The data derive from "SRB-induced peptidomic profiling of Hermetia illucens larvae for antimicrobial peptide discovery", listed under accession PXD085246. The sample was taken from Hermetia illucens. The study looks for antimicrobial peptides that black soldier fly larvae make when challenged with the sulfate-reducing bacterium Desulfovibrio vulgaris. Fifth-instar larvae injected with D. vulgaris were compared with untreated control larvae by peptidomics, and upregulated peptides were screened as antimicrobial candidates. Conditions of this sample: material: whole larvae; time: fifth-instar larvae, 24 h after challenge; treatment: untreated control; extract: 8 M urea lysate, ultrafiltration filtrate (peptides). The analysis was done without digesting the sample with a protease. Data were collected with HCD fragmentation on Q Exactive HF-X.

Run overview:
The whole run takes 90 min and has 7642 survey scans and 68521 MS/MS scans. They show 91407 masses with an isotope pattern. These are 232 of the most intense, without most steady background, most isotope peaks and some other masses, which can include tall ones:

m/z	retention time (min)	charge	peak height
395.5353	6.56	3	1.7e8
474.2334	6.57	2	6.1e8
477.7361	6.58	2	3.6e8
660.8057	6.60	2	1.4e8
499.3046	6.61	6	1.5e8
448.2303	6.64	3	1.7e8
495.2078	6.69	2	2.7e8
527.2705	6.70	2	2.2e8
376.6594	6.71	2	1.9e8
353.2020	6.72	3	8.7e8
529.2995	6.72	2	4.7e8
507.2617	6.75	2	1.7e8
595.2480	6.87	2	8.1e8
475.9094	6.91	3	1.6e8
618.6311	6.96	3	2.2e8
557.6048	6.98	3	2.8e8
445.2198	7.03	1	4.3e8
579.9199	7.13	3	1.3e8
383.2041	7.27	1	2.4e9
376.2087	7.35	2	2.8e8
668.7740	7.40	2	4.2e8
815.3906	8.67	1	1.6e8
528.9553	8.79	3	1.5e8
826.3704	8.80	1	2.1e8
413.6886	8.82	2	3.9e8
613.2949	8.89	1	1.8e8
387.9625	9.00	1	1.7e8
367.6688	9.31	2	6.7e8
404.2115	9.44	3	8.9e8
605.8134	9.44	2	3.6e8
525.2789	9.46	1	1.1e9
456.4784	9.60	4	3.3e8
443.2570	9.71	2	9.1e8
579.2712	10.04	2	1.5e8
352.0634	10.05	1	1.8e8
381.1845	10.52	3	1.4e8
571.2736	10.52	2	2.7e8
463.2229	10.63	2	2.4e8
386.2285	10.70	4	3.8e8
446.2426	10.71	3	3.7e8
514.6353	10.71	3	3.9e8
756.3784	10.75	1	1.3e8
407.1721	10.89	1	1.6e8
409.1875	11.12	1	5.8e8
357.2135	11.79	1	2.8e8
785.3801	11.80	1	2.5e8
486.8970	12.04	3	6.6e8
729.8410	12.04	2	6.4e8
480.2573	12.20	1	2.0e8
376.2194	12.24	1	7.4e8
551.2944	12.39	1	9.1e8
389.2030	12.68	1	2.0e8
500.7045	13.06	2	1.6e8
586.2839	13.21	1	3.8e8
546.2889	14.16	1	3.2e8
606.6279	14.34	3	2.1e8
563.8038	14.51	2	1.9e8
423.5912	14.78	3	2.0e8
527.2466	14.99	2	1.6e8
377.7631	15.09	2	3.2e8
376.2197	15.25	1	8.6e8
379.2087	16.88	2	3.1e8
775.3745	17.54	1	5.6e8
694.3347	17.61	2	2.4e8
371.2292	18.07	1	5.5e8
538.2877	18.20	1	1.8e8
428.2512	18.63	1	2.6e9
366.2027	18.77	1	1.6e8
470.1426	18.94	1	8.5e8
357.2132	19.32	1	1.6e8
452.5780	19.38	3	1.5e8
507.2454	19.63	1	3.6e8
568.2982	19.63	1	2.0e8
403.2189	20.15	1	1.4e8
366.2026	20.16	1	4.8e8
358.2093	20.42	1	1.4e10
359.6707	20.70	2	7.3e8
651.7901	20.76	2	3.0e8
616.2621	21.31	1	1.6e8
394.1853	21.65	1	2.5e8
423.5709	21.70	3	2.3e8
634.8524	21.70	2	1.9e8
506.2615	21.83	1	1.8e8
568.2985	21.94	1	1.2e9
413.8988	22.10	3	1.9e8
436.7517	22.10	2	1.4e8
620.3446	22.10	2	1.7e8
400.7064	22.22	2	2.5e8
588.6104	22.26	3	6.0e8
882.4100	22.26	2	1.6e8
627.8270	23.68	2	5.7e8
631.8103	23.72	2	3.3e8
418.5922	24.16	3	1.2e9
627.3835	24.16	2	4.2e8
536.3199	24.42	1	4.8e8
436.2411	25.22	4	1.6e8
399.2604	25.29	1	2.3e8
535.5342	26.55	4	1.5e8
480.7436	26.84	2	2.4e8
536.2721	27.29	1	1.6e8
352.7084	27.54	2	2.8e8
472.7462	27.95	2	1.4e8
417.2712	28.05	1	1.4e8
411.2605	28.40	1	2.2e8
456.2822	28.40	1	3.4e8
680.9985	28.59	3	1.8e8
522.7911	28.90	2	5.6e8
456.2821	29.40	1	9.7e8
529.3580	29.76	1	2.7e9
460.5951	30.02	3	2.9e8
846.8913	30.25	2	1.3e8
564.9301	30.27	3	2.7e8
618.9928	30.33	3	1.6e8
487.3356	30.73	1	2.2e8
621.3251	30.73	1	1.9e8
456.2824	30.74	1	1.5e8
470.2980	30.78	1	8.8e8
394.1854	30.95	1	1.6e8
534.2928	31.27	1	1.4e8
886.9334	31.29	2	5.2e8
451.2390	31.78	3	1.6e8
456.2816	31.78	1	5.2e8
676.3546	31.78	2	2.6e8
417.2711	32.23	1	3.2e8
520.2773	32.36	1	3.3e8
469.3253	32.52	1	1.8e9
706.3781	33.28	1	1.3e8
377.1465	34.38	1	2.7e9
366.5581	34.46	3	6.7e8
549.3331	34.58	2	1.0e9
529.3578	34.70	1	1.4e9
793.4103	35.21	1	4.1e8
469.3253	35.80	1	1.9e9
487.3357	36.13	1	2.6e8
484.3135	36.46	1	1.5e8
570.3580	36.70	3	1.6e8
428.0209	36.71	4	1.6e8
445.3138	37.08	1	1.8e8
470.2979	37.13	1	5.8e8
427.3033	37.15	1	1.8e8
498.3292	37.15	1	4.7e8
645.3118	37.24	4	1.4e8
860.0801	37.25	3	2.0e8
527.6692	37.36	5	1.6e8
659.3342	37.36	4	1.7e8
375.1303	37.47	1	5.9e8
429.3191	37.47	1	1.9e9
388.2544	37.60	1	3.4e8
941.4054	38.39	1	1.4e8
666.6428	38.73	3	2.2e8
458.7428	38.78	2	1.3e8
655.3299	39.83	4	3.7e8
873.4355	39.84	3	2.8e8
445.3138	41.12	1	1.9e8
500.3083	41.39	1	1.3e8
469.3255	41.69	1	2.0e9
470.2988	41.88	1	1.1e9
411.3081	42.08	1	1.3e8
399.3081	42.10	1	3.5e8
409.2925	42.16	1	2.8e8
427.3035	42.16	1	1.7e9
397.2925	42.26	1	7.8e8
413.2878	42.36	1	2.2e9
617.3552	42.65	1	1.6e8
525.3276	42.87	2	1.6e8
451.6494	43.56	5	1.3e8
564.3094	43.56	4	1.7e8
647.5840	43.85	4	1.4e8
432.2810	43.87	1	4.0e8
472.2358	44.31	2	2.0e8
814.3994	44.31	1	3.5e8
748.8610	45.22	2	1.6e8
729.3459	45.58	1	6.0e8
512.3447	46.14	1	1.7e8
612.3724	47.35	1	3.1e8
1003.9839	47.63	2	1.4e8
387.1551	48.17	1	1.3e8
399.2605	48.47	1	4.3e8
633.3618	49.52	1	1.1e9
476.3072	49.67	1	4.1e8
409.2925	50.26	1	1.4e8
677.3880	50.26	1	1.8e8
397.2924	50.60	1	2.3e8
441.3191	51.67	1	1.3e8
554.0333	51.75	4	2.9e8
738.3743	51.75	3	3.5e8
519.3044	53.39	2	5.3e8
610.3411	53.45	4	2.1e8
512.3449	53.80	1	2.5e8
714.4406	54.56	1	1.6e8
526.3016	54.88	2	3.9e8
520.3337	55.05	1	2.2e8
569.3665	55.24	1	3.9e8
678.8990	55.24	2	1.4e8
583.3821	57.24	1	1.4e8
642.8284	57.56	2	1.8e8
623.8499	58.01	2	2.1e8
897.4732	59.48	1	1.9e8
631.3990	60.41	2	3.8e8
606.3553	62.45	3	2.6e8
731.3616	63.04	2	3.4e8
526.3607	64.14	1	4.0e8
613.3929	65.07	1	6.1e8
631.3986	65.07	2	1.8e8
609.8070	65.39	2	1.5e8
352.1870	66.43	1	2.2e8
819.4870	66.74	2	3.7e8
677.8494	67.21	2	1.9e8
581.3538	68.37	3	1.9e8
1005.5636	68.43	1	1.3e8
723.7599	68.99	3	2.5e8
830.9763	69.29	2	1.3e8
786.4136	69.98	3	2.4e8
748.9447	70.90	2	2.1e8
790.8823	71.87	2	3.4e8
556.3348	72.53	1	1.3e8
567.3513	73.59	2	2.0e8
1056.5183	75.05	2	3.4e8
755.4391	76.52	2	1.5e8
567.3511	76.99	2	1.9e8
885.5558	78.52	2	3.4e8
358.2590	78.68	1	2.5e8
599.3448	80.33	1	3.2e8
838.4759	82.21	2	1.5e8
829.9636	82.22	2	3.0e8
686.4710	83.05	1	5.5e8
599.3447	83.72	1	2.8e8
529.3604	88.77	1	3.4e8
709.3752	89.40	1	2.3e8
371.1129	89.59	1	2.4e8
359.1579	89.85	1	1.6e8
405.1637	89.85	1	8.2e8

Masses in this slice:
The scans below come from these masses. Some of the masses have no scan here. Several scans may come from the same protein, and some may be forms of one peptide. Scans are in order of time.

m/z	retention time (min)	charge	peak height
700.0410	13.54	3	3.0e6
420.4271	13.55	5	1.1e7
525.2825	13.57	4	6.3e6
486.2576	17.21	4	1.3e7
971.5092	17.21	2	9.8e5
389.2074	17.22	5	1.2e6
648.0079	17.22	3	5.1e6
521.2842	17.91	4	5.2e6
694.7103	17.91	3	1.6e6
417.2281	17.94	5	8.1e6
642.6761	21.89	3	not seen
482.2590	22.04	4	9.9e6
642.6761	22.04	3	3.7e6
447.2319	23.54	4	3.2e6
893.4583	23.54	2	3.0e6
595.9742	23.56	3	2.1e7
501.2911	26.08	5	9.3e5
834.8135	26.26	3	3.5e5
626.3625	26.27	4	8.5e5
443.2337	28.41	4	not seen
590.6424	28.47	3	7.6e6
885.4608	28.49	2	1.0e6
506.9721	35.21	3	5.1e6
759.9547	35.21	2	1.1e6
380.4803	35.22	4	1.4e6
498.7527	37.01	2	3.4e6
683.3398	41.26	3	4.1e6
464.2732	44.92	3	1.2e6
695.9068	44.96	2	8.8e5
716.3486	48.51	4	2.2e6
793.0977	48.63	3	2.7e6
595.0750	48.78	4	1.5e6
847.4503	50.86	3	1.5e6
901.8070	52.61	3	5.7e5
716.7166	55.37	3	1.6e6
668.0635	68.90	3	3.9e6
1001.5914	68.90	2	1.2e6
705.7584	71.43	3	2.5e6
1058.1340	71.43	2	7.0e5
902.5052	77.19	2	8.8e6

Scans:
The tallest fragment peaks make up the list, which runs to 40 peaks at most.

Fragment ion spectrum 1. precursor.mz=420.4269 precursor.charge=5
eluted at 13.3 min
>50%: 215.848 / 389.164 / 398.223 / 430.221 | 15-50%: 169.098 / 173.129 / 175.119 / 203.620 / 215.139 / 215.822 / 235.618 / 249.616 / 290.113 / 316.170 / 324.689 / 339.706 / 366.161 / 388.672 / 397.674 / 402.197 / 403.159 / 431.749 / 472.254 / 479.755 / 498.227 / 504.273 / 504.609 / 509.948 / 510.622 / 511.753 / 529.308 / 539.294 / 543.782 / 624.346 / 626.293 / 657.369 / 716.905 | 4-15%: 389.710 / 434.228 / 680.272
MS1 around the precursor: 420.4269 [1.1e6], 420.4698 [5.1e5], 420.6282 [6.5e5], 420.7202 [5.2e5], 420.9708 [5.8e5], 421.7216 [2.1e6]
Interpreted peaks:
175.12	y1
431.75	y7^2
539.29	y9^2
624.35	y11^2
716.91	y13^2
510.62	y14^3
498.23	b4
249.62	b4^2
434.23	b4-CH4SO
Candidate: GRM[+15.9949]HAPGKGISQSALPYRR (90%)

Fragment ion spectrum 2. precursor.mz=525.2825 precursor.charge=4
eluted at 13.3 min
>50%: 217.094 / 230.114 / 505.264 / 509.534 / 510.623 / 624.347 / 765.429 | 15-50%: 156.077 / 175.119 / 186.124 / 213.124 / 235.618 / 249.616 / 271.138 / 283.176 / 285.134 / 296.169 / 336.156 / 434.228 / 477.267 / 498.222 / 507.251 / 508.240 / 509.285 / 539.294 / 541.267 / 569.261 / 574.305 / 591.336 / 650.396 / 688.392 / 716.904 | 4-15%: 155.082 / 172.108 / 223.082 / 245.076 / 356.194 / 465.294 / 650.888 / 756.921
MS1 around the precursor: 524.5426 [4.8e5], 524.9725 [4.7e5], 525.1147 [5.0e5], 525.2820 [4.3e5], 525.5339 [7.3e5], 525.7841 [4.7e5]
Same neutral mass as scan 1, at another charge and at about the same time. Shared peaks include that scan's b4, b4^2, y1, y9^2, y11^2, y13^2 and y14^3.
Interpreted peaks:
175.12	y1
591.34	y4
296.17	y4^2
539.29	y9^2
624.35	y11^2
688.39	y12^2
716.90	y13^2
765.43	y14^2
510.62	y14^3
498.22	b4
249.62	b4^2
569.26	b5
285.13	b5^2
574.31	y4-NH3
756.92	y14-NH3^2
434.23	b4-CH4SO
505.26	b5-CH4SO
541.27	a5
509.29	precursor-CH4SO^4
155.08	int(PG)
186.12	int(GK)
283.18	int(PGK)
509.53	precursor-CH4SO^4 13C
Candidate: GRM[+15.9949]HAPGKGISQSALPYRR (90%)

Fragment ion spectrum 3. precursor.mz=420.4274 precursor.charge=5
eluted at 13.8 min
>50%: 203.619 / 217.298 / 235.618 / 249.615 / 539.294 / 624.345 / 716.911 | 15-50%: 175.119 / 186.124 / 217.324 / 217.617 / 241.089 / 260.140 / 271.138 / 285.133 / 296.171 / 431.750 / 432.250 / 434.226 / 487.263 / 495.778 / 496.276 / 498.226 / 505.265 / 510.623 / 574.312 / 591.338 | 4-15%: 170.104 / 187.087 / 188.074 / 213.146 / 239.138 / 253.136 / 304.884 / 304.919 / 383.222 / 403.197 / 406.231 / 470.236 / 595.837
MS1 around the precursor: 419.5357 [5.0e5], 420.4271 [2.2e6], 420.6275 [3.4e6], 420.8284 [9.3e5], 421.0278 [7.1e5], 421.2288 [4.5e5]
Same neutral mass as scan 2, in a different charge state and at about the same time. Recurring here: scan 2's b5^2, y1, y4, y4^2, y9^2, y11^2, y13^2 and y14^3.
Interpreted peaks:
175.12	y1
591.34	y4
296.17	y4^2
431.75	y7^2
495.78	y8^2
539.29	y9^2
595.84	y10^2
624.35	y11^2
716.91	y13^2
510.62	y14^3
498.23	b4
249.62	b4^2
285.13	b5^2
574.31	y4-NH3
487.26	y8-NH3^2
434.23	b4-CH4SO
505.27	b5-CH4SO
186.12	int(GK)
496.28	y8^2 13C
Candidate: GRM[+15.9949]HAPGKGISQSALPYRR (98%)

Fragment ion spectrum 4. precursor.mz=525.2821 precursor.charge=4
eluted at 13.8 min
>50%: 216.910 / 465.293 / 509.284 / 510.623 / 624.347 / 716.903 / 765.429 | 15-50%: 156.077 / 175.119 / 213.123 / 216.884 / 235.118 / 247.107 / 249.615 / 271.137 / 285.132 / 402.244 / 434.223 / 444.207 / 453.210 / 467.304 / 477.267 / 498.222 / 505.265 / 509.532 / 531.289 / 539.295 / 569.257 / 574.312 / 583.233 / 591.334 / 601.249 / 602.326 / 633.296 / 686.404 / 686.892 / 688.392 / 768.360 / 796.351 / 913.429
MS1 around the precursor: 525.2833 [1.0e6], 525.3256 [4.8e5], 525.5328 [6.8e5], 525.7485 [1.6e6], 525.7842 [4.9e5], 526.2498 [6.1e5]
Same neutral mass as scan 1, in a different charge state. The peaks in common include that scan's b4, b4^2, y1, y9^2, y11^2, y13^2 and y14^3.
Interpreted peaks:
175.12	y1
591.33	y4
539.30	y9^2
624.35	y11^2
688.39	y12^2
716.90	y13^2
765.43	y14^2
510.62	y14^3
498.22	b4
249.62	b4^2
569.26	b5
285.13	b5^2
574.31	y4-NH3
434.22	b4-CH4SO
505.27	b5-CH4SO
509.28	precursor-CH4SO^4
509.53	precursor-CH4SO^4 13C
Candidate: GRM[+15.9949]HAPGKGISQSALPYRR (90%)

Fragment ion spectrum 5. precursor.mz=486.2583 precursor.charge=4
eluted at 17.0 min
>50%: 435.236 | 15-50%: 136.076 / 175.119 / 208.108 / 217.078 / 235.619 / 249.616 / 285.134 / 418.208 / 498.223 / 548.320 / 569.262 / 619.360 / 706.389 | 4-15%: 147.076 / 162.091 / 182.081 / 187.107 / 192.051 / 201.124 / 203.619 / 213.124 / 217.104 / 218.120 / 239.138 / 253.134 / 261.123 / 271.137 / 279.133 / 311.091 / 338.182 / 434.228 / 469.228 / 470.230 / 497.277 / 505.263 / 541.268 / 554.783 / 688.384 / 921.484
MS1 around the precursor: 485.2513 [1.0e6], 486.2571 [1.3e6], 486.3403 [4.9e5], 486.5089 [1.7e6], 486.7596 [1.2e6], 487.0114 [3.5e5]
Relative to scan 1, this peptide measures about 156.09 Da lighter. Recurring here: that scan's b4, b4^2 and y1.
Interpreted peaks:
175.12	y1
338.18	y2
435.24	y3
218.12	y3^2
548.32	y4
619.36	y5
706.39	y6
921.48	y8
498.22	b4
249.62	b4^2
569.26	b5
285.13	b5^2
554.78	b11^2
418.21	y3-NH3
688.38	y6-H2O
434.23	b4-CH4SO
505.26	b5-CH4SO
470.23	a4
541.27	a5
201.12	int(IS)
261.12	int(PY)
136.08	Imm-Y
Candidate: GRM[+15.9949]HAPGKGISQSALPYR (98%)

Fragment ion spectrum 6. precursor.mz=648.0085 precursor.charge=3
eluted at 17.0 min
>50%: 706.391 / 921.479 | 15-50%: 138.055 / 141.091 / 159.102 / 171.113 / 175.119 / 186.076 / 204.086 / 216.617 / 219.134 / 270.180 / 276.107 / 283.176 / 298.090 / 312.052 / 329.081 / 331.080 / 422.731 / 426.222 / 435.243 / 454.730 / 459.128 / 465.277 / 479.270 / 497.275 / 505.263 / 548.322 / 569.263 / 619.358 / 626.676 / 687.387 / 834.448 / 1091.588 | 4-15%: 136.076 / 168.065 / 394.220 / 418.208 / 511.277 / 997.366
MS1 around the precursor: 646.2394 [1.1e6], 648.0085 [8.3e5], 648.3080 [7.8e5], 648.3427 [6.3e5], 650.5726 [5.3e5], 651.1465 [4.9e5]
Same neutral mass as scan 5, in a different charge state and at about the same time. Recurring here: scan 5's b5, y1, y3, y4, y5, y6 and y8.
Interpreted peaks:
175.12	y1
435.24	y3
548.32	y4
619.36	y5
706.39	y6
834.45	y7
921.48	y8
1091.59	y10
687.39	y13^2
569.26	b5
426.22	b8^2
454.73	b9^2
511.28	b10^2
418.21	y3-NH3
505.26	b5-CH4SO
626.68	precursor-CH4SO^3
171.11	int(GI)
283.18	int(PGK)
136.08	Imm-Y
Candidate: GRM[+15.9949]HAPGKGISQSALPYR (98%)

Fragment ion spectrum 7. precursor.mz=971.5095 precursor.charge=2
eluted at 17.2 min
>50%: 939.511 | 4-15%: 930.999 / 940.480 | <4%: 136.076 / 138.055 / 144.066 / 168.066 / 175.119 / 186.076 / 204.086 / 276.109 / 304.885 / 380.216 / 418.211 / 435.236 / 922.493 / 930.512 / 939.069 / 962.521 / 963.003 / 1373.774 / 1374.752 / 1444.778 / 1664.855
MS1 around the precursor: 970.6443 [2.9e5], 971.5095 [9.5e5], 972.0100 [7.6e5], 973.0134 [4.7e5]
Interpreted peaks:
175.12	y1
435.24	y3
1373.77	y13
1444.78	y14
418.21	y3-NH3
939.51	precursor-CH4SO^2
963.00	precursor-NH3^2
136.08	Imm-Y
Candidate: GRM[+15.9949]HAPGKGISQSALPYR (60%)

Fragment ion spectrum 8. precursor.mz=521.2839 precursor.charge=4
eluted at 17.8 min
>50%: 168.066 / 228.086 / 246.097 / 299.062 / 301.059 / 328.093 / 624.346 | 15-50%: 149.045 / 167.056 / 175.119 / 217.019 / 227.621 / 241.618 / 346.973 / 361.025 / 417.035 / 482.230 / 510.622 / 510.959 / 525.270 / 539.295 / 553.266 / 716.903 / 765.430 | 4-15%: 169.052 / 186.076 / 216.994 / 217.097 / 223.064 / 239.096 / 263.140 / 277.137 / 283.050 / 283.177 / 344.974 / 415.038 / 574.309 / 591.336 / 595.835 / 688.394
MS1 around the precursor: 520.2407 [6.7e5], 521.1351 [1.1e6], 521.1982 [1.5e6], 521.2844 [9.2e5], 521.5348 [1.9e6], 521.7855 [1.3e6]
Against scan 1, the neutral mass is about 15.99 Da lighter. The peaks in common include scan 1's y1, y9^2, y11^2, y13^2 and y14^3. Moved by the same mass, divided by the ion's charge: scan 1's b4 to 482.23, b4^2 to 241.62.
Interpreted peaks:
175.12	y1
591.34	y4
539.30	y9^2
595.84	y10^2
624.35	y11^2
688.39	y12^2
716.90	y13^2
765.43	y14^2
510.62	y14^3
482.23	b4
241.62	b4^2
553.27	b5
277.14	b5^2
574.31	y4-NH3
525.27	a5
283.18	int(PGK)
510.96	y14^3 13C
Candidate: GRMHAPGKGISQSALPYRR (99%)

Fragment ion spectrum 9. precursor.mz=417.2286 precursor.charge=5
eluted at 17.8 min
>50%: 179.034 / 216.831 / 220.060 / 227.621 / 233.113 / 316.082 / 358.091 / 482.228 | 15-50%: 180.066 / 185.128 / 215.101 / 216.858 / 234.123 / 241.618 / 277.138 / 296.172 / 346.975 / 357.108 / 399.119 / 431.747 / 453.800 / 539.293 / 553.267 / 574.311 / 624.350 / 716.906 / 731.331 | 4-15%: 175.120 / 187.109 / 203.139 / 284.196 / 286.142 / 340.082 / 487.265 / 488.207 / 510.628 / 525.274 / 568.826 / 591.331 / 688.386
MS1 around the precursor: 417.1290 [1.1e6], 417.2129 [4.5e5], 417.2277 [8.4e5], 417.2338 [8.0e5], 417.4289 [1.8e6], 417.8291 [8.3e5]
Same neutral mass as scan 8, at another charge and at about the same time. The peaks in common include that scan's b5^2, y1, y4, y9^2, y11^2, y12^2, y13^2 and y14^3.
Interpreted peaks:
175.12	y1
591.33	y4
296.17	y4^2
431.75	y7^2
539.29	y9^2
624.35	y11^2
688.39	y12^2
716.91	y13^2
510.63	y14^3
482.23	b4
241.62	b4^2
553.27	b5
277.14	b5^2
574.31	y4-NH3
487.27	y8-NH3^2
525.27	a5
Candidate: GRMHAPGKGISQSALPYRR (99%)

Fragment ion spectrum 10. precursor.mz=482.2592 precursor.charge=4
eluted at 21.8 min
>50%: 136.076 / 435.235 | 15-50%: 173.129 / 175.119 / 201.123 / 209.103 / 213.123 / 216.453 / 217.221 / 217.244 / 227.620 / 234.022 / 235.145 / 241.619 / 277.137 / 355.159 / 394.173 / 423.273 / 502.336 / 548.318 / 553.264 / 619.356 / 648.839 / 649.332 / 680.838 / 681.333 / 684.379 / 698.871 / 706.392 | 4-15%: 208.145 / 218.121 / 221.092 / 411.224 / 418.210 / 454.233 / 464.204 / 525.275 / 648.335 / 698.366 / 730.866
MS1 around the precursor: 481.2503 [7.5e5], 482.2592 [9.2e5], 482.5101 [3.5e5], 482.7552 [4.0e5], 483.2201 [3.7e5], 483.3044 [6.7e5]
Compared with scan 6, the neutral mass is about 16.00 Da lighter. Recurring here: scan 6's y1, y3, y4, y5 and y6. Moved by the same mass: that scan's b5 to 553.26.
Interpreted peaks:
175.12	y1
435.24	y3
218.12	y3^2
548.32	y4
619.36	y5
706.39	y6
241.62	b4^2
553.26	b5
277.14	b5^2
418.21	y3-NH3
525.28	a5
173.13	int(IS-CO)
201.12	int(IS)
209.10	int(HA)
136.08	Imm-Y
Candidate: GRMHAPGKGISQSALPYR (90%)

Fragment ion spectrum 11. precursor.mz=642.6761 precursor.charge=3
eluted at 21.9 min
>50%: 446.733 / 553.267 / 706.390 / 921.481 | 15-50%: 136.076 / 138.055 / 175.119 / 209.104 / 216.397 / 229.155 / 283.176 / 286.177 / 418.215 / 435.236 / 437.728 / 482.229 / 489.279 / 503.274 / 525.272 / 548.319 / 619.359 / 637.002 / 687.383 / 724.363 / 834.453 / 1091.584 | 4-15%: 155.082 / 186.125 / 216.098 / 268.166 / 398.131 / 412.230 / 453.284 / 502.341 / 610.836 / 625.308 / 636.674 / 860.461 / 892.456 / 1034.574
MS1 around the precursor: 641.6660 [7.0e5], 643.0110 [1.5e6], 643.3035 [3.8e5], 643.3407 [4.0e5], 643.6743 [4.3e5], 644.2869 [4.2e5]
The same neutral mass as scan 10, in a different charge state and at about the same time. Shared peaks include scan 10's b5, y1, y3, y4, y5 and y6.
Interpreted peaks:
175.12	y1
435.24	y3
548.32	y4
619.36	y5
706.39	y6
834.45	y7
921.48	y8
1034.57	y9
1091.58	y10
687.38	y13^2
482.23	b4
553.27	b5
892.46	b9
446.73	b9^2
503.27	b10^2
437.73	b9-H2O^2
525.27	a5
636.67	precursor-H2O^3
637.00	precursor-NH3^3
155.08	int(PG)
186.13	int(GK)
209.10	int(HA)
216.10	int(SQ)
283.18	int(PGK)
453.28	int(PGKGI)
136.08	Imm-Y
Candidate: GRMHAPGKGISQSALPYR (99%)

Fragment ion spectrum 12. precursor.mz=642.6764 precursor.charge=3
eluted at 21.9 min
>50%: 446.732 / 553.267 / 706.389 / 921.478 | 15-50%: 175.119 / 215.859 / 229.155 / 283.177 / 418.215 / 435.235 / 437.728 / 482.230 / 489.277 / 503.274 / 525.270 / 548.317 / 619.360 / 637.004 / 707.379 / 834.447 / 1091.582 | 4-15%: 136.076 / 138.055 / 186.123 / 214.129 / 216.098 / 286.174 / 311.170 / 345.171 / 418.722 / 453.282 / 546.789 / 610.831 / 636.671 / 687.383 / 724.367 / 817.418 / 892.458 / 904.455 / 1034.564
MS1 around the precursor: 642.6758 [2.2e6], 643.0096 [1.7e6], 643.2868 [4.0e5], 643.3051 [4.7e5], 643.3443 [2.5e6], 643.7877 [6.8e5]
The same neutral mass as scan 10, in a different charge state and at about the same time. Shared peaks include that scan's b5, y1, y3, y4, y5 and y6.
Interpreted peaks:
175.12	y1
435.24	y3
548.32	y4
619.36	y5
706.39	y6
834.45	y7
921.48	y8
1034.56	y9
1091.58	y10
687.38	y13^2
214.13	b2
345.17	b3
482.23	b4
553.27	b5
892.46	b9
446.73	b9^2
503.27	b10^2
546.79	b11^2
904.46	y8-NH3
817.42	b8-H2O
437.73	b9-H2O^2
525.27	a5
636.67	precursor-H2O^3
637.00	precursor-NH3^3
186.12	int(GK)
216.10	int(SQ)
283.18	int(PGK)
453.28	int(PGKGI)
136.08	Imm-Y
Candidate: GRMHAPGKGISQSALPYR (99%)

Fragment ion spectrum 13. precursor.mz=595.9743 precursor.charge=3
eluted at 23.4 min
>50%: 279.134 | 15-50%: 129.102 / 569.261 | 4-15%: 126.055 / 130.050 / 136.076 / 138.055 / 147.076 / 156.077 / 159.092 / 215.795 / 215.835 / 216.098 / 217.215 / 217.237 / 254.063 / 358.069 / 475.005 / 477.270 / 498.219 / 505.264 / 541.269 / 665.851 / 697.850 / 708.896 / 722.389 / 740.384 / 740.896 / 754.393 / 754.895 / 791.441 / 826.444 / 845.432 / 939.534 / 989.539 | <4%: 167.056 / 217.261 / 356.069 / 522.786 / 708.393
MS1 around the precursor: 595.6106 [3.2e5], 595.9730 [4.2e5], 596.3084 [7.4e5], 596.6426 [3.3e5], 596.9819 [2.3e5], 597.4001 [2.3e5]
Relative to scan 5, the neutral mass is about 156.10 Da lighter. The peaks in common include scan 5's b4 and b5. Moved by the same mass: scan 5's y3 to 279.13 (y2 here).
Interpreted peaks:
279.13	y2
498.22	b4
569.26	b5
697.85	b14^2
754.39	b15^2
505.26	b5-CH4SO
541.27	a5
216.10	int(SQ)
136.08	Imm-Y
754.90	b15^2 13C
Candidate: GRM[+15.9949]HAPGKGISQSALPY (90%)

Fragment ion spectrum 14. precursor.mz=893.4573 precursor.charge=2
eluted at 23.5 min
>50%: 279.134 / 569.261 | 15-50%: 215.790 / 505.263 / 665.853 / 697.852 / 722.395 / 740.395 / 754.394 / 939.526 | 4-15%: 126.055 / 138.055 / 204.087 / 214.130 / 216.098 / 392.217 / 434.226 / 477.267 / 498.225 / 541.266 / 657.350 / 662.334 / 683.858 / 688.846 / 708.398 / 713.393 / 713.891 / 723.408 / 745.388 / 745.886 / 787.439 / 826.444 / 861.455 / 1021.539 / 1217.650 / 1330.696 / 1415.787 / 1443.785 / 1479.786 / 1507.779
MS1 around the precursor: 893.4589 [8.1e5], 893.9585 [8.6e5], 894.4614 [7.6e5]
Same neutral mass as scan 13, in a different charge state and at about the same time. Recurring here: scan 13's b4, b5, b14^2, b15^2 and y2.
Interpreted peaks:
279.13	y2
392.22	y3
1217.65	y12
214.13	b2
498.23	b4
569.26	b5
1021.54	b10
662.33	b13^2
697.85	b14^2
1507.78	b15
754.39	b15^2
434.23	b4-CH4SO
505.26	b5-CH4SO
1330.70	b14-CH4SO
688.85	b14-H2O^2
1443.79	b15-CH4SO
745.39	b15-H2O^2
745.89	b15-NH3^2
541.27	a5
1479.79	a15
861.46	precursor-CH4SO^2
216.10	int(SQ)
Candidate: GRM[+15.9949]HAPGKGISQSALPY (90%)

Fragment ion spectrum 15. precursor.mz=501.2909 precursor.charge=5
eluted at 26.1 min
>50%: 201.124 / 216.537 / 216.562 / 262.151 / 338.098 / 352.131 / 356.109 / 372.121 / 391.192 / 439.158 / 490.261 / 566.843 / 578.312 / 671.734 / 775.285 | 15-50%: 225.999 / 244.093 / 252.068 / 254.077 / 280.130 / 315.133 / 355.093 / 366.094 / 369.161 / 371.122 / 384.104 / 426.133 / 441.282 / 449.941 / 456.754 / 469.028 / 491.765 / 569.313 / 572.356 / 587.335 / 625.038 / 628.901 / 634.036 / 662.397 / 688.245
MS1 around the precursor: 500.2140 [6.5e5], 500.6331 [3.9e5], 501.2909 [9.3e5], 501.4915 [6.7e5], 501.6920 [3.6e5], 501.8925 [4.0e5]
Interpreted peaks:
262.15	y2
391.19	y3
490.26	y4
566.84	y9^2
449.94	y11^3
456.75	b7^2
578.31	b9^2
634.04	b15^3
671.73	b16^3
569.31	b9-H2O^2
Candidate: LERNRKDKDSKFRLILVESR (90%)

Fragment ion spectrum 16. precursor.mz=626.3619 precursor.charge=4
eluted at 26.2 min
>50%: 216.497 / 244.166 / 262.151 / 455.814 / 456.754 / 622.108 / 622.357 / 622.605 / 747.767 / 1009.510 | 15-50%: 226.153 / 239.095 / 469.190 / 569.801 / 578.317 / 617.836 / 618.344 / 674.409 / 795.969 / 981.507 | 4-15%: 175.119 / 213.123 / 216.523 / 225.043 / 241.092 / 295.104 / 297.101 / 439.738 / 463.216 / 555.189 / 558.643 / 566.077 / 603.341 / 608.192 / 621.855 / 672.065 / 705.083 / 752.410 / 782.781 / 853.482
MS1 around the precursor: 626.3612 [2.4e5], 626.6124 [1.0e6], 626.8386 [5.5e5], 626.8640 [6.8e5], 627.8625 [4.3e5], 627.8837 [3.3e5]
The same neutral mass as scan 15, at another charge and at about the same time. The peaks in common include that scan's b7^2, b9^2 and y2.
Interpreted peaks:
175.12	y1
262.15	y2
603.34	y5
674.41	y11^2
795.97	y13^2
853.48	y14^2
456.75	b7^2
578.32	b9^2
558.64	b13^3
747.77	b18^3
569.80	b9-NH3^2
621.86	precursor-H2O^4
622.11	precursor-NH3^4
622.36	precursor-NH3^4 13C
622.61	precursor-NH3^4 13C2
Candidate: LERNRKDKDSKFRLILVESR (90%)

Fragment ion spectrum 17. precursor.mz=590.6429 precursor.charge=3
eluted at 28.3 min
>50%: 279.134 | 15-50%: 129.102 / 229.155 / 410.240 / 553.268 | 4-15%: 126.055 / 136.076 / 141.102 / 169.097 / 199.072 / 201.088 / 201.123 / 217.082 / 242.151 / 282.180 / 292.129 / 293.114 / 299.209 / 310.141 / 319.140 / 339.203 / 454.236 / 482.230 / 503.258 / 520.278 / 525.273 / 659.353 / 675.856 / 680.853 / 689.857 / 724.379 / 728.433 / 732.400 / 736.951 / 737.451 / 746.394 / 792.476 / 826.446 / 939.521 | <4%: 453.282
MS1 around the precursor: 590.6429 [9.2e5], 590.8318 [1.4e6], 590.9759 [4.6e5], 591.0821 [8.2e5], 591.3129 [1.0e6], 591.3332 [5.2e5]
Compared with scan 14, the neutral mass is about 15.99 Da lighter. Recurring here: that scan's y2. Shifted by that mass, divided by the ion's charge: scan 14's b4 to 482.23, b5 to 553.27, b14^2 to 689.86, b15^2 to 746.39.
Interpreted peaks:
279.13	y2
482.23	b4
553.27	b5
689.86	b14^2
746.39	b15^2
680.85	b14-H2O^2
454.24	a4
525.27	a5
282.18	int(ALP)
299.21	int(KGI)
453.28	int(PGKGI)
136.08	Imm-Y
Candidate: GRMHAPGKGISQSALPY (90%)

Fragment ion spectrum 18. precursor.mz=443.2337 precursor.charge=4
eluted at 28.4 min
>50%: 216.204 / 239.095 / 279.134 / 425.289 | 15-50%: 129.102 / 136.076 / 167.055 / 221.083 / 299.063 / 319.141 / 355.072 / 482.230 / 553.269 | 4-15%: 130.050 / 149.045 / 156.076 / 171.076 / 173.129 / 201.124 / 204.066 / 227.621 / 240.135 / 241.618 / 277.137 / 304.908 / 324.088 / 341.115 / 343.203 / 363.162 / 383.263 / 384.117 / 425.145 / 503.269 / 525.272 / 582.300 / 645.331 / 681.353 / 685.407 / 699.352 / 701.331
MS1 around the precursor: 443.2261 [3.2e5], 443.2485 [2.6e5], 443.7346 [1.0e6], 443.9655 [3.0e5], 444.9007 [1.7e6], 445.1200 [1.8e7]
The same neutral mass as scan 17, in a different charge state and at about the same time. The peaks in common include scan 17's b4, b5 and y2.
Interpreted peaks:
279.13	y2
482.23	b4
241.62	b4^2
553.27	b5
277.14	b5^2
503.27	b10^2
645.33	b13-H2O^2
525.27	a5
136.08	Imm-Y
Candidate: GRMHAPGKGISQSALPY (90%)

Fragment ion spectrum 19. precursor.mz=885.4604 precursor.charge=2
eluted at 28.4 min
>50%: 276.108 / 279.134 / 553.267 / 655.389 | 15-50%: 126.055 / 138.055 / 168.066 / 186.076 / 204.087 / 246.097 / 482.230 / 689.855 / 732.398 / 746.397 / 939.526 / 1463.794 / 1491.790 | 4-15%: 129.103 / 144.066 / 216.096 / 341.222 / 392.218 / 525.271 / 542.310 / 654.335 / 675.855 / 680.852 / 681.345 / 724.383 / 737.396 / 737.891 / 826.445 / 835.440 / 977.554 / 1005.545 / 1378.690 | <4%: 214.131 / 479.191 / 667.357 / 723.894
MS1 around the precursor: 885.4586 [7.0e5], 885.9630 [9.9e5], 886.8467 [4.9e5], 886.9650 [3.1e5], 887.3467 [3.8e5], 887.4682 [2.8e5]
Same neutral mass as scan 18, at another charge and at about the same time. Shared peaks include scan 18's b4, b5 and y2.
Interpreted peaks:
279.13	y2
392.22	y3
214.13	b2
482.23	b4
553.27	b5
835.44	b8
1005.55	b10
654.34	b13^2
1378.69	b14
689.86	b14^2
1491.79	b15
746.40	b15^2
680.85	b14-H2O^2
681.35	b14-NH3^2
737.40	b15-H2O^2
737.89	b15-NH3^2
525.27	a5
977.55	a10
1463.79	a15
Candidate: GRMHAPGKGISQSALPY (99%)

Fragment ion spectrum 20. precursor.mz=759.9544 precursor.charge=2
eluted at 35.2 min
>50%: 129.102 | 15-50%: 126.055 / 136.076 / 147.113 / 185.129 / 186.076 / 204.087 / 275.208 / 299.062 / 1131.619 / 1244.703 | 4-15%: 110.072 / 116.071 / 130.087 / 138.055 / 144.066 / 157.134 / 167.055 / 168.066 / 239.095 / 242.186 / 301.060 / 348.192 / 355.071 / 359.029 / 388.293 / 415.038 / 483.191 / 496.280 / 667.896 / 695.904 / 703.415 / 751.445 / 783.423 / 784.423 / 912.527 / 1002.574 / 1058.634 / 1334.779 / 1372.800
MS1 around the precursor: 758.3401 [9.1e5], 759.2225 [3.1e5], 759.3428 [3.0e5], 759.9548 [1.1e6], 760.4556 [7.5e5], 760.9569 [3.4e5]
Interpreted peaks:
147.11	y1
275.21	y2
388.29	y3
1058.63	y9
1334.78	y11
667.90	y11^2
703.42	y12^2
185.13	b2
348.19	b3
1002.57	b9
1131.62	b10
1244.70	b11
1372.80	b12
129.10	y1-H2O
130.09	y1-NH3
157.13	a2
751.45	precursor-NH3^2
242.19	int(LK)
136.08	Imm-Y
Candidate: IAYLNSRIAELKK (99%)

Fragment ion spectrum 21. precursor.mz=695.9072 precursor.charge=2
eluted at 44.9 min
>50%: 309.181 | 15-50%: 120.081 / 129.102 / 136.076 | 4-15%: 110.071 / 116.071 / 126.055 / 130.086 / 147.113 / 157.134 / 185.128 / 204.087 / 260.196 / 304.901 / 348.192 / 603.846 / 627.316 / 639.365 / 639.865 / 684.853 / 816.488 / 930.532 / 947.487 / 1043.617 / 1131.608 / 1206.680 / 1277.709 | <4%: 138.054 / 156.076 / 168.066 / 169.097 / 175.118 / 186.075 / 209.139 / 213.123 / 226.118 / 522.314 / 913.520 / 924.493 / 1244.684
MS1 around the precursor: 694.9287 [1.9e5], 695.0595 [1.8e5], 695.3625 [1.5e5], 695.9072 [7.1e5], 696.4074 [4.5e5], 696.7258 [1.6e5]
Against scan 20, the neutral mass is about 128.09 Da lighter. Shared peaks include scan 20's b2, b3, b10, b11 and y1. Shifted by that mass, divided by the ion's charge: that scan's y3 to 260.20 (y2 here), y9 to 930.53 (y8 here), y11 to 1206.68 (y10 here), y11^2 to 603.85 (y10^2 here), y12^2 to 639.37 (y11^2 here).
Interpreted peaks:
147.11	y1
260.20	y2
816.49	y7
930.53	y8
1043.62	y9
522.31	y9^2
1206.68	y10
603.85	y10^2
1277.71	y11
639.37	y11^2
185.13	b2
348.19	b3
1131.61	b10
1244.68	b11
129.10	y1-H2O
130.09	y1-NH3
913.52	b8-H2O
157.13	a2
136.08	Imm-Y
639.87	y11^2 13C
Candidate: IAYLNSRIAELK (99%)

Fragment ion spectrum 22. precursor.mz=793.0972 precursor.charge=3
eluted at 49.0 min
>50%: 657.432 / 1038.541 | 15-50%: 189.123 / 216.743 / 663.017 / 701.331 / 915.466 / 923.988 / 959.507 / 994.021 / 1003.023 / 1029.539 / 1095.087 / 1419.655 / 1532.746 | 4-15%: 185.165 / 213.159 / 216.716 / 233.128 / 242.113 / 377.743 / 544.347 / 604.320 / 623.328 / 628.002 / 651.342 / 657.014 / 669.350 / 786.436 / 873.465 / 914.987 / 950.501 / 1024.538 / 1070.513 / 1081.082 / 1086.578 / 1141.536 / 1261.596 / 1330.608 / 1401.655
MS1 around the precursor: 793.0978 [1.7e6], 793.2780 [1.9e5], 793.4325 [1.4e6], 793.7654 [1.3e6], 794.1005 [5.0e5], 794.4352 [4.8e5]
Interpreted peaks:
189.12	y2
544.35	b5
657.43	b6
377.74	b7^2
786.44	b13^2
873.47	b15^2
923.99	b16^2
959.51	b17^2
1003.02	b18^2
1038.54	b19^2
1095.09	b20^2
914.99	b16-H2O^2
950.50	b17-H2O^2
994.02	b18-H2O^2
1029.54	b19-H2O^2
1086.58	b20-NH3^2
185.17	int(VL-CO)
213.16	int(VL)
623.33	int(PPNWK)
Candidate: KTKSVLPPNWKYESSTASALVA (90%)

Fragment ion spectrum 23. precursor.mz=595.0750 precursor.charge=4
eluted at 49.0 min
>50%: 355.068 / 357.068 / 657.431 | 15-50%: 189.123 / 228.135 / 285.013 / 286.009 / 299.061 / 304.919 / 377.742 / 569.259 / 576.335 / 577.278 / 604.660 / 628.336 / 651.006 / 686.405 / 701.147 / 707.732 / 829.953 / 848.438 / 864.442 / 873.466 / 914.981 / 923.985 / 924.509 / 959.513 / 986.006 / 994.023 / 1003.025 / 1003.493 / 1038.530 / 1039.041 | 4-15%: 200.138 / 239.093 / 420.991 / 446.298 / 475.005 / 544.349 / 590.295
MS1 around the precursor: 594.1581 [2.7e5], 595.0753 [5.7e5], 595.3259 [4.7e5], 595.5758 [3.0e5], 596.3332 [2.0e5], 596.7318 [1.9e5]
Same neutral mass as scan 22, at another charge and at about the same time. Shared peaks include scan 22's b6, b7^2, b15^2, b16^2, b17^2, b18^2, b19^2 and y2.
Interpreted peaks:
189.12	y2
544.35	b5
657.43	b6
377.74	b7^2
576.34	b10^2
829.95	b14^2
873.47	b15^2
923.99	b16^2
959.51	b17^2
1003.03	b18^2
1038.53	b19^2
914.98	b16-H2O^2
994.02	b18-H2O^2
1039.04	b19^2 13C
Candidate: KTKSVLPPNWKYESSTASALVA (99%)

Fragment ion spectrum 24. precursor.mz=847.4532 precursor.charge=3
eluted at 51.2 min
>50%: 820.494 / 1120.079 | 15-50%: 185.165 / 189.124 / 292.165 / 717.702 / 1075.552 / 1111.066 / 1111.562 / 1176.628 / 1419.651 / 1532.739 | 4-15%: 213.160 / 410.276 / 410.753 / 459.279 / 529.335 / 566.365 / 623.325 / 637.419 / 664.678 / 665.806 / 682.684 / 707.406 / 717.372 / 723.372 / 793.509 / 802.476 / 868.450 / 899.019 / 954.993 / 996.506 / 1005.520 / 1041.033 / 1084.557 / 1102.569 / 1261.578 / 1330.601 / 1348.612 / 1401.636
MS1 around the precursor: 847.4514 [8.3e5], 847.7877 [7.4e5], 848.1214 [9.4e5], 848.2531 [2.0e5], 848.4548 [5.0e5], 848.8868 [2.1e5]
Compared with scan 23, the neutral mass is about 163.07 Da heavier. Recurring here: that scan's y2. Moved by the same mass, divided by the ion's charge: that scan's b5 to 707.41 (b6 here), b6 to 820.49 (b7 here), b7^2 to 459.28 (b8^2 here), b15^2 to 954.99 (b16^2 here), b16^2 to 1005.52 (b17^2 here).
Interpreted peaks:
189.12	y2
292.17	b2
707.41	b6
820.49	b7
410.75	b7^2
459.28	b8^2
954.99	b16^2
1005.52	b17^2
1041.03	b18^2
1084.56	b19^2
1120.08	b20^2
1176.63	b21^2
802.48	b7-H2O
996.51	b17-H2O^2
1075.55	b19-H2O^2
1111.07	b20-H2O^2
1111.56	b20-NH3^2
185.17	int(VL-CO)
213.16	int(VL)
Candidate: YKTKSVLPPNWKYESSTASALVA (90%)

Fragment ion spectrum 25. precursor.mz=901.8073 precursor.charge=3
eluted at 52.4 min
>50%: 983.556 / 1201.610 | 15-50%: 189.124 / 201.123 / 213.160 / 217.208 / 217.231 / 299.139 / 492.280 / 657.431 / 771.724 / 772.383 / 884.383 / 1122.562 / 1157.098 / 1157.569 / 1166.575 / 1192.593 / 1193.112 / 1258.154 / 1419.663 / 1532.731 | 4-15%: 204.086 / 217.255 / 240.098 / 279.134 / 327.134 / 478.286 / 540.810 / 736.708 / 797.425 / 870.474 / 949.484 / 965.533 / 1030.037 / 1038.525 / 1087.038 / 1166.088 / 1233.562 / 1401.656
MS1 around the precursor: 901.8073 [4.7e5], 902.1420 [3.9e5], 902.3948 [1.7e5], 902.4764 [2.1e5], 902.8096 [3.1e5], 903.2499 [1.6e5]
Against scan 24, this peptide measures about 163.06 Da heavier. The peaks in common include that scan's y2. Shifted by that mass, divided by the ion's charge: that scan's b6 to 870.47 (b7 here), b7 to 983.56 (b8 here), b7^2 to 492.28 (b8^2 here), b8^2 to 540.81 (b9^2 here), b17^2 to 1087.04 (b18^2 here).
Interpreted peaks:
189.12	y2
327.13	b2
870.47	b7
983.56	b8
492.28	b8^2
540.81	b9^2
949.48	b15^2
1087.04	b18^2
1122.56	b19^2
1166.09	b20^2
1201.61	b21^2
1258.15	b22^2
965.53	b8-H2O
1157.10	b20-H2O^2
1157.57	b20-NH3^2
1192.59	b21-H2O^2
1193.11	b21-NH3^2
299.14	a2
213.16	int(VL)
Candidate: YYKTKSVLPPNWKYESSTASALVA (90%)

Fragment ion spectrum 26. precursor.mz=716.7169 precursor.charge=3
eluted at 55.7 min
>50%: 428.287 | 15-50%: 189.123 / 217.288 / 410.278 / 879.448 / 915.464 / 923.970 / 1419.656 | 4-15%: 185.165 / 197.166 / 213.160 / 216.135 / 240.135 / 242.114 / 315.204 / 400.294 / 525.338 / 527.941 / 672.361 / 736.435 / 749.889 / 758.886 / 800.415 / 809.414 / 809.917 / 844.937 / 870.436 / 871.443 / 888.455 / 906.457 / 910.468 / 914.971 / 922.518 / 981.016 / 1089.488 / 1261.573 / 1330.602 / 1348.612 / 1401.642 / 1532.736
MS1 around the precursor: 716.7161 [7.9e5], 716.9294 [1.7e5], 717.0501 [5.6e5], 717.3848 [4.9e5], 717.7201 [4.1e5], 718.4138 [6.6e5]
Relative to scan 22, the neutral mass is about 229.14 Da lighter. The peaks in common include scan 22's y2. Moved by the same mass, divided by the ion's charge: that scan's b5 to 315.20 (b3 here), b6 to 428.29 (b4 here), b15^2 to 758.89 (b13^2 here), b16^2 to 809.41 (b14^2 here), b17^2 to 844.94 (b15^2 here).
Interpreted peaks:
189.12	y2
216.14	b2
315.20	b3
428.29	b4
525.34	b5
736.44	b7
922.52	b8
758.89	b13^2
809.41	b14^2
844.94	b15^2
888.46	b16^2
923.97	b17^2
410.28	b4-H2O
749.89	b13-H2O^2
800.42	b14-H2O^2
879.45	b16-H2O^2
914.97	b17-H2O^2
915.46	b17-NH3^2
400.29	a4
185.17	int(VL-CO)
213.16	int(VL)
809.92	b14^2 13C
Candidate: KSVLPPNWKYESSTASALVA (99%)

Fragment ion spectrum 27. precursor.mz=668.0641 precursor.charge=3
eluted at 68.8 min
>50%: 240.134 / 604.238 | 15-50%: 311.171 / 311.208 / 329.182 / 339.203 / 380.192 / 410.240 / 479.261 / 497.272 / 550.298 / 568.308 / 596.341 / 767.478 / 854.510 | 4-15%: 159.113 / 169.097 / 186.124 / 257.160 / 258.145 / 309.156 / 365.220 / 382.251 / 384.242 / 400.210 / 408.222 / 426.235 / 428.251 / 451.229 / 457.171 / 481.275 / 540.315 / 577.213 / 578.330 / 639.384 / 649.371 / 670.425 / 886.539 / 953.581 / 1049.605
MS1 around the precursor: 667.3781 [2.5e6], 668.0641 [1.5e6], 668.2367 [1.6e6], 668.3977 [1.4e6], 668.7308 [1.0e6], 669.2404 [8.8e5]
Interpreted peaks:
670.43	y6
767.48	y7
384.24	y7^2
854.51	y8
953.58	y9
886.54	b8
1049.61	b9
Candidate: TKPILYGIYVSPPVRSVL (90%)

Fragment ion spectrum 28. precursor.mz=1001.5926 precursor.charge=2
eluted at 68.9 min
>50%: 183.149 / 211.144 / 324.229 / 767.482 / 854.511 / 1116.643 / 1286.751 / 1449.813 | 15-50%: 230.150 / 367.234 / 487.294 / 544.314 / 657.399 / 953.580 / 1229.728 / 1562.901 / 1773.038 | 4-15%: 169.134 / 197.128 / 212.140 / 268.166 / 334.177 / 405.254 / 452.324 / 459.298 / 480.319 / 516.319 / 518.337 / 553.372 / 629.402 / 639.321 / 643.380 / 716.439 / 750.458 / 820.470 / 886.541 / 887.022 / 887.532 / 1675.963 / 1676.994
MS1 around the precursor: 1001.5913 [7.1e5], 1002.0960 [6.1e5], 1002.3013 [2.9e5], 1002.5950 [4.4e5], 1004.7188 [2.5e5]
Same neutral mass as scan 27, at another charge and at about the same time. Recurring here: that scan's b8, y7, y8 and y9.
Interpreted peaks:
767.48	y7
854.51	y8
953.58	y9
1116.64	y10
1229.73	y11
1286.75	y12
1449.81	y13
1562.90	y14
1773.04	y16
887.02	y16^2
230.15	b2
553.37	b5
716.44	b6
886.54	b8
750.46	y7-NH3
212.14	b2-H2O
169.13	int(PV-CO)
183.15	int(PI-CO)
197.13	int(PV)
211.14	int(PI)
324.23	int(PIL)
334.18	int(LYG)
452.32	int(KPIL)
487.29	int(PILY)
544.31	int(PILYG)
657.40	int(PILYGI)
Candidate: TKPILYGIYVSPPVRSVL (99%)

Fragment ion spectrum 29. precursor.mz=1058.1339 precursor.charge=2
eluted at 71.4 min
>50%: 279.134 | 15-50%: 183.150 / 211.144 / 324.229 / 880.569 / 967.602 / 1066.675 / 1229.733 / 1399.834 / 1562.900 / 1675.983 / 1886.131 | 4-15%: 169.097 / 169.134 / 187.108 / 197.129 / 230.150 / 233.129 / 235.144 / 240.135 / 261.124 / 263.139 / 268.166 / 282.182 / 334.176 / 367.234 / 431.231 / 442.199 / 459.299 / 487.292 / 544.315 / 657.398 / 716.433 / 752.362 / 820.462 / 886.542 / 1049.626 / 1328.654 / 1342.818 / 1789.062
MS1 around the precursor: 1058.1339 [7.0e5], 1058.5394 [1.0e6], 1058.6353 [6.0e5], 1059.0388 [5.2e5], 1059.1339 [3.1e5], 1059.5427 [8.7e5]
Against scan 28, the neutral mass is about 113.08 Da heavier. Shared peaks include that scan's b2, b6 and b8. Moved by the same mass: scan 28's y7 to 880.57 (y8 here), y8 to 967.60 (y9 here), y9 to 1066.68 (y10 here), y10 to 1229.73 (y11 here), y11 to 1342.82 (y12 here).
Interpreted peaks:
880.57	y8
967.60	y9
1066.68	y10
1229.73	y11
1342.82	y12
1399.83	y13
1562.90	y14
1675.98	y15
1789.06	y16
1886.13	y17
230.15	b2
716.43	b6
886.54	b8
1049.63	precursor-NH3^2
169.10	int(VS-H2O)
169.13	int(PV-CO)
183.15	int(PI-CO)
187.11	int(VS)
197.13	int(PV)
211.14	int(PI)
235.14	int(YV-CO)
263.14	int(YV)
324.23	int(PIL)
334.18	int(LYG)
487.29	int(PILY)
544.32	int(PILYG)
657.40	int(PILYGI)
Candidate: TKPILYGIYVSPPVRSVLL (99%)

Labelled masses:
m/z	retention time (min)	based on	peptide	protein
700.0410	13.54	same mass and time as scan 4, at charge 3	GRM[+15.9949]HAPGKGISQSALPYRR	Small ribosomal subunit protein uS15 (A0A7R8V7W8)
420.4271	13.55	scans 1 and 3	GRM[+15.9949]HAPGKGISQSALPYRR	Small ribosomal subunit protein uS15 (A0A7R8V7W8)
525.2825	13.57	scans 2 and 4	GRM[+15.9949]HAPGKGISQSALPYRR	Small ribosomal subunit protein uS15 (A0A7R8V7W8)
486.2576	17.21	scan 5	GRM[+15.9949]HAPGKGISQSALPYR	Small ribosomal subunit protein uS15 (A0A7R8V7W8)
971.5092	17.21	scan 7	GRM[+15.9949]HAPGKGISQSALPYR (uncertain)	Small ribosomal subunit protein uS15 (A0A7R8V7W8), if the peptide is right
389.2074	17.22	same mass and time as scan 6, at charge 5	GRM[+15.9949]HAPGKGISQSALPYR	Small ribosomal subunit protein uS15 (A0A7R8V7W8)
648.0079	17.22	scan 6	GRM[+15.9949]HAPGKGISQSALPYR	Small ribosomal subunit protein uS15 (A0A7R8V7W8)
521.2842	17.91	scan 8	GRMHAPGKGISQSALPYRR	Small ribosomal subunit protein uS15 (A0A7R8V7W8)
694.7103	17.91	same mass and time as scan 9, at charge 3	GRMHAPGKGISQSALPYRR	Small ribosomal subunit protein uS15 (A0A7R8V7W8)
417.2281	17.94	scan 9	GRMHAPGKGISQSALPYRR	Small ribosomal subunit protein uS15 (A0A7R8V7W8)
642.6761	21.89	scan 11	GRMHAPGKGISQSALPYR	Small ribosomal subunit protein uS15 (A0A7R8V7W8)
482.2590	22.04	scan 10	GRMHAPGKGISQSALPYR	Small ribosomal subunit protein uS15 (A0A7R8V7W8)
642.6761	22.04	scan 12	GRMHAPGKGISQSALPYR	Small ribosomal subunit protein uS15 (A0A7R8V7W8)
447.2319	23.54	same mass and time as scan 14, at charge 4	GRM[+15.9949]HAPGKGISQSALPY	Small ribosomal subunit protein uS15 (A0A7R8V7W8)
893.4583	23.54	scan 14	GRM[+15.9949]HAPGKGISQSALPY	Small ribosomal subunit protein uS15 (A0A7R8V7W8)
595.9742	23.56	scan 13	GRM[+15.9949]HAPGKGISQSALPY	Small ribosomal subunit protein uS15 (A0A7R8V7W8)
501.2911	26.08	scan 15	LERNRKDKDSKFRLILVESR	Small ribosomal subunit protein uS15 (A0A7R8V7W8)
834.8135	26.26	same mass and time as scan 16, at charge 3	LERNRKDKDSKFRLILVESR	Small ribosomal subunit protein uS15 (A0A7R8V7W8)
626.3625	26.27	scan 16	LERNRKDKDSKFRLILVESR	Small ribosomal subunit protein uS15 (A0A7R8V7W8)
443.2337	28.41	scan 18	GRMHAPGKGISQSALPY	Small ribosomal subunit protein uS15 (A0A7R8V7W8)
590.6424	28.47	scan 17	GRMHAPGKGISQSALPY	Small ribosomal subunit protein uS15 (A0A7R8V7W8)
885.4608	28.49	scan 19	GRMHAPGKGISQSALPY	Small ribosomal subunit protein uS15 (A0A7R8V7W8)
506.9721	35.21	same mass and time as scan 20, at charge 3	IAYLNSRIAELKK	Uncharacterized protein (A0A7R8ULN6)
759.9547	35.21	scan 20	IAYLNSRIAELKK	Uncharacterized protein (A0A7R8ULN6)
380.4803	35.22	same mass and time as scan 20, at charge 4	IAYLNSRIAELKK	Uncharacterized protein (A0A7R8ULN6)
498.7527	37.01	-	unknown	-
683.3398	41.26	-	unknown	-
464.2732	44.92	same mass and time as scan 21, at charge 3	IAYLNSRIAELK	Uncharacterized protein (A0A7R8ULN6)
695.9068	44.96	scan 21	IAYLNSRIAELK	Uncharacterized protein (A0A7R8ULN6)
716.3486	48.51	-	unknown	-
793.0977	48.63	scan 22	KTKSVLPPNWKYESSTASALVA	Small ribosomal subunit protein uS15 (A0A7R8V7W8)
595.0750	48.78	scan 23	KTKSVLPPNWKYESSTASALVA	Small ribosomal subunit protein uS15 (A0A7R8V7W8)
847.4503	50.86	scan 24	YKTKSVLPPNWKYESSTASALVA	Small ribosomal subunit protein uS15 (A0A7R8V7W8)
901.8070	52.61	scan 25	YYKTKSVLPPNWKYESSTASALVA	Small ribosomal subunit protein uS15 (A0A7R8V7W8)
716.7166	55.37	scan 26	KSVLPPNWKYESSTASALVA	Small ribosomal subunit protein uS15 (A0A7R8V7W8)
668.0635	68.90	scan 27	TKPILYGIYVSPPVRSVL	Uncharacterized protein (A0A7R8ULN6)
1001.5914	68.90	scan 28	TKPILYGIYVSPPVRSVL	Uncharacterized protein (A0A7R8ULN6)
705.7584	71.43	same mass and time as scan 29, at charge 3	TKPILYGIYVSPPVRSVLL	Uncharacterized protein (A0A7R8ULN6)
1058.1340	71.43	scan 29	TKPILYGIYVSPPVRSVLL	Uncharacterized protein (A0A7R8ULN6)
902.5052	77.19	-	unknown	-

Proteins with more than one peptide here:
- Scans 1, 2, 3, 4, 5, 6, 8, 9, 10, 11, 12, 13, 14, 15, 16, 17, 18, 19, 22, 23, 24, 25 and 26: 8 peptides of Small ribosomal subunit protein uS15 (HERILL_LOCUS16036, A0A7R8V7W8). These scans cover residues 2-20, 102-121 and 128-151 of its 151 residues. Scan 7 may belong here too.
- Scans 20, 21, 27, 28 and 29: 4 peptides of Uncharacterized protein (HERILL_LOCUS6133, A0A7R8ULN6). These scans cover residues 2-20 and 209-221 of its 221 residues.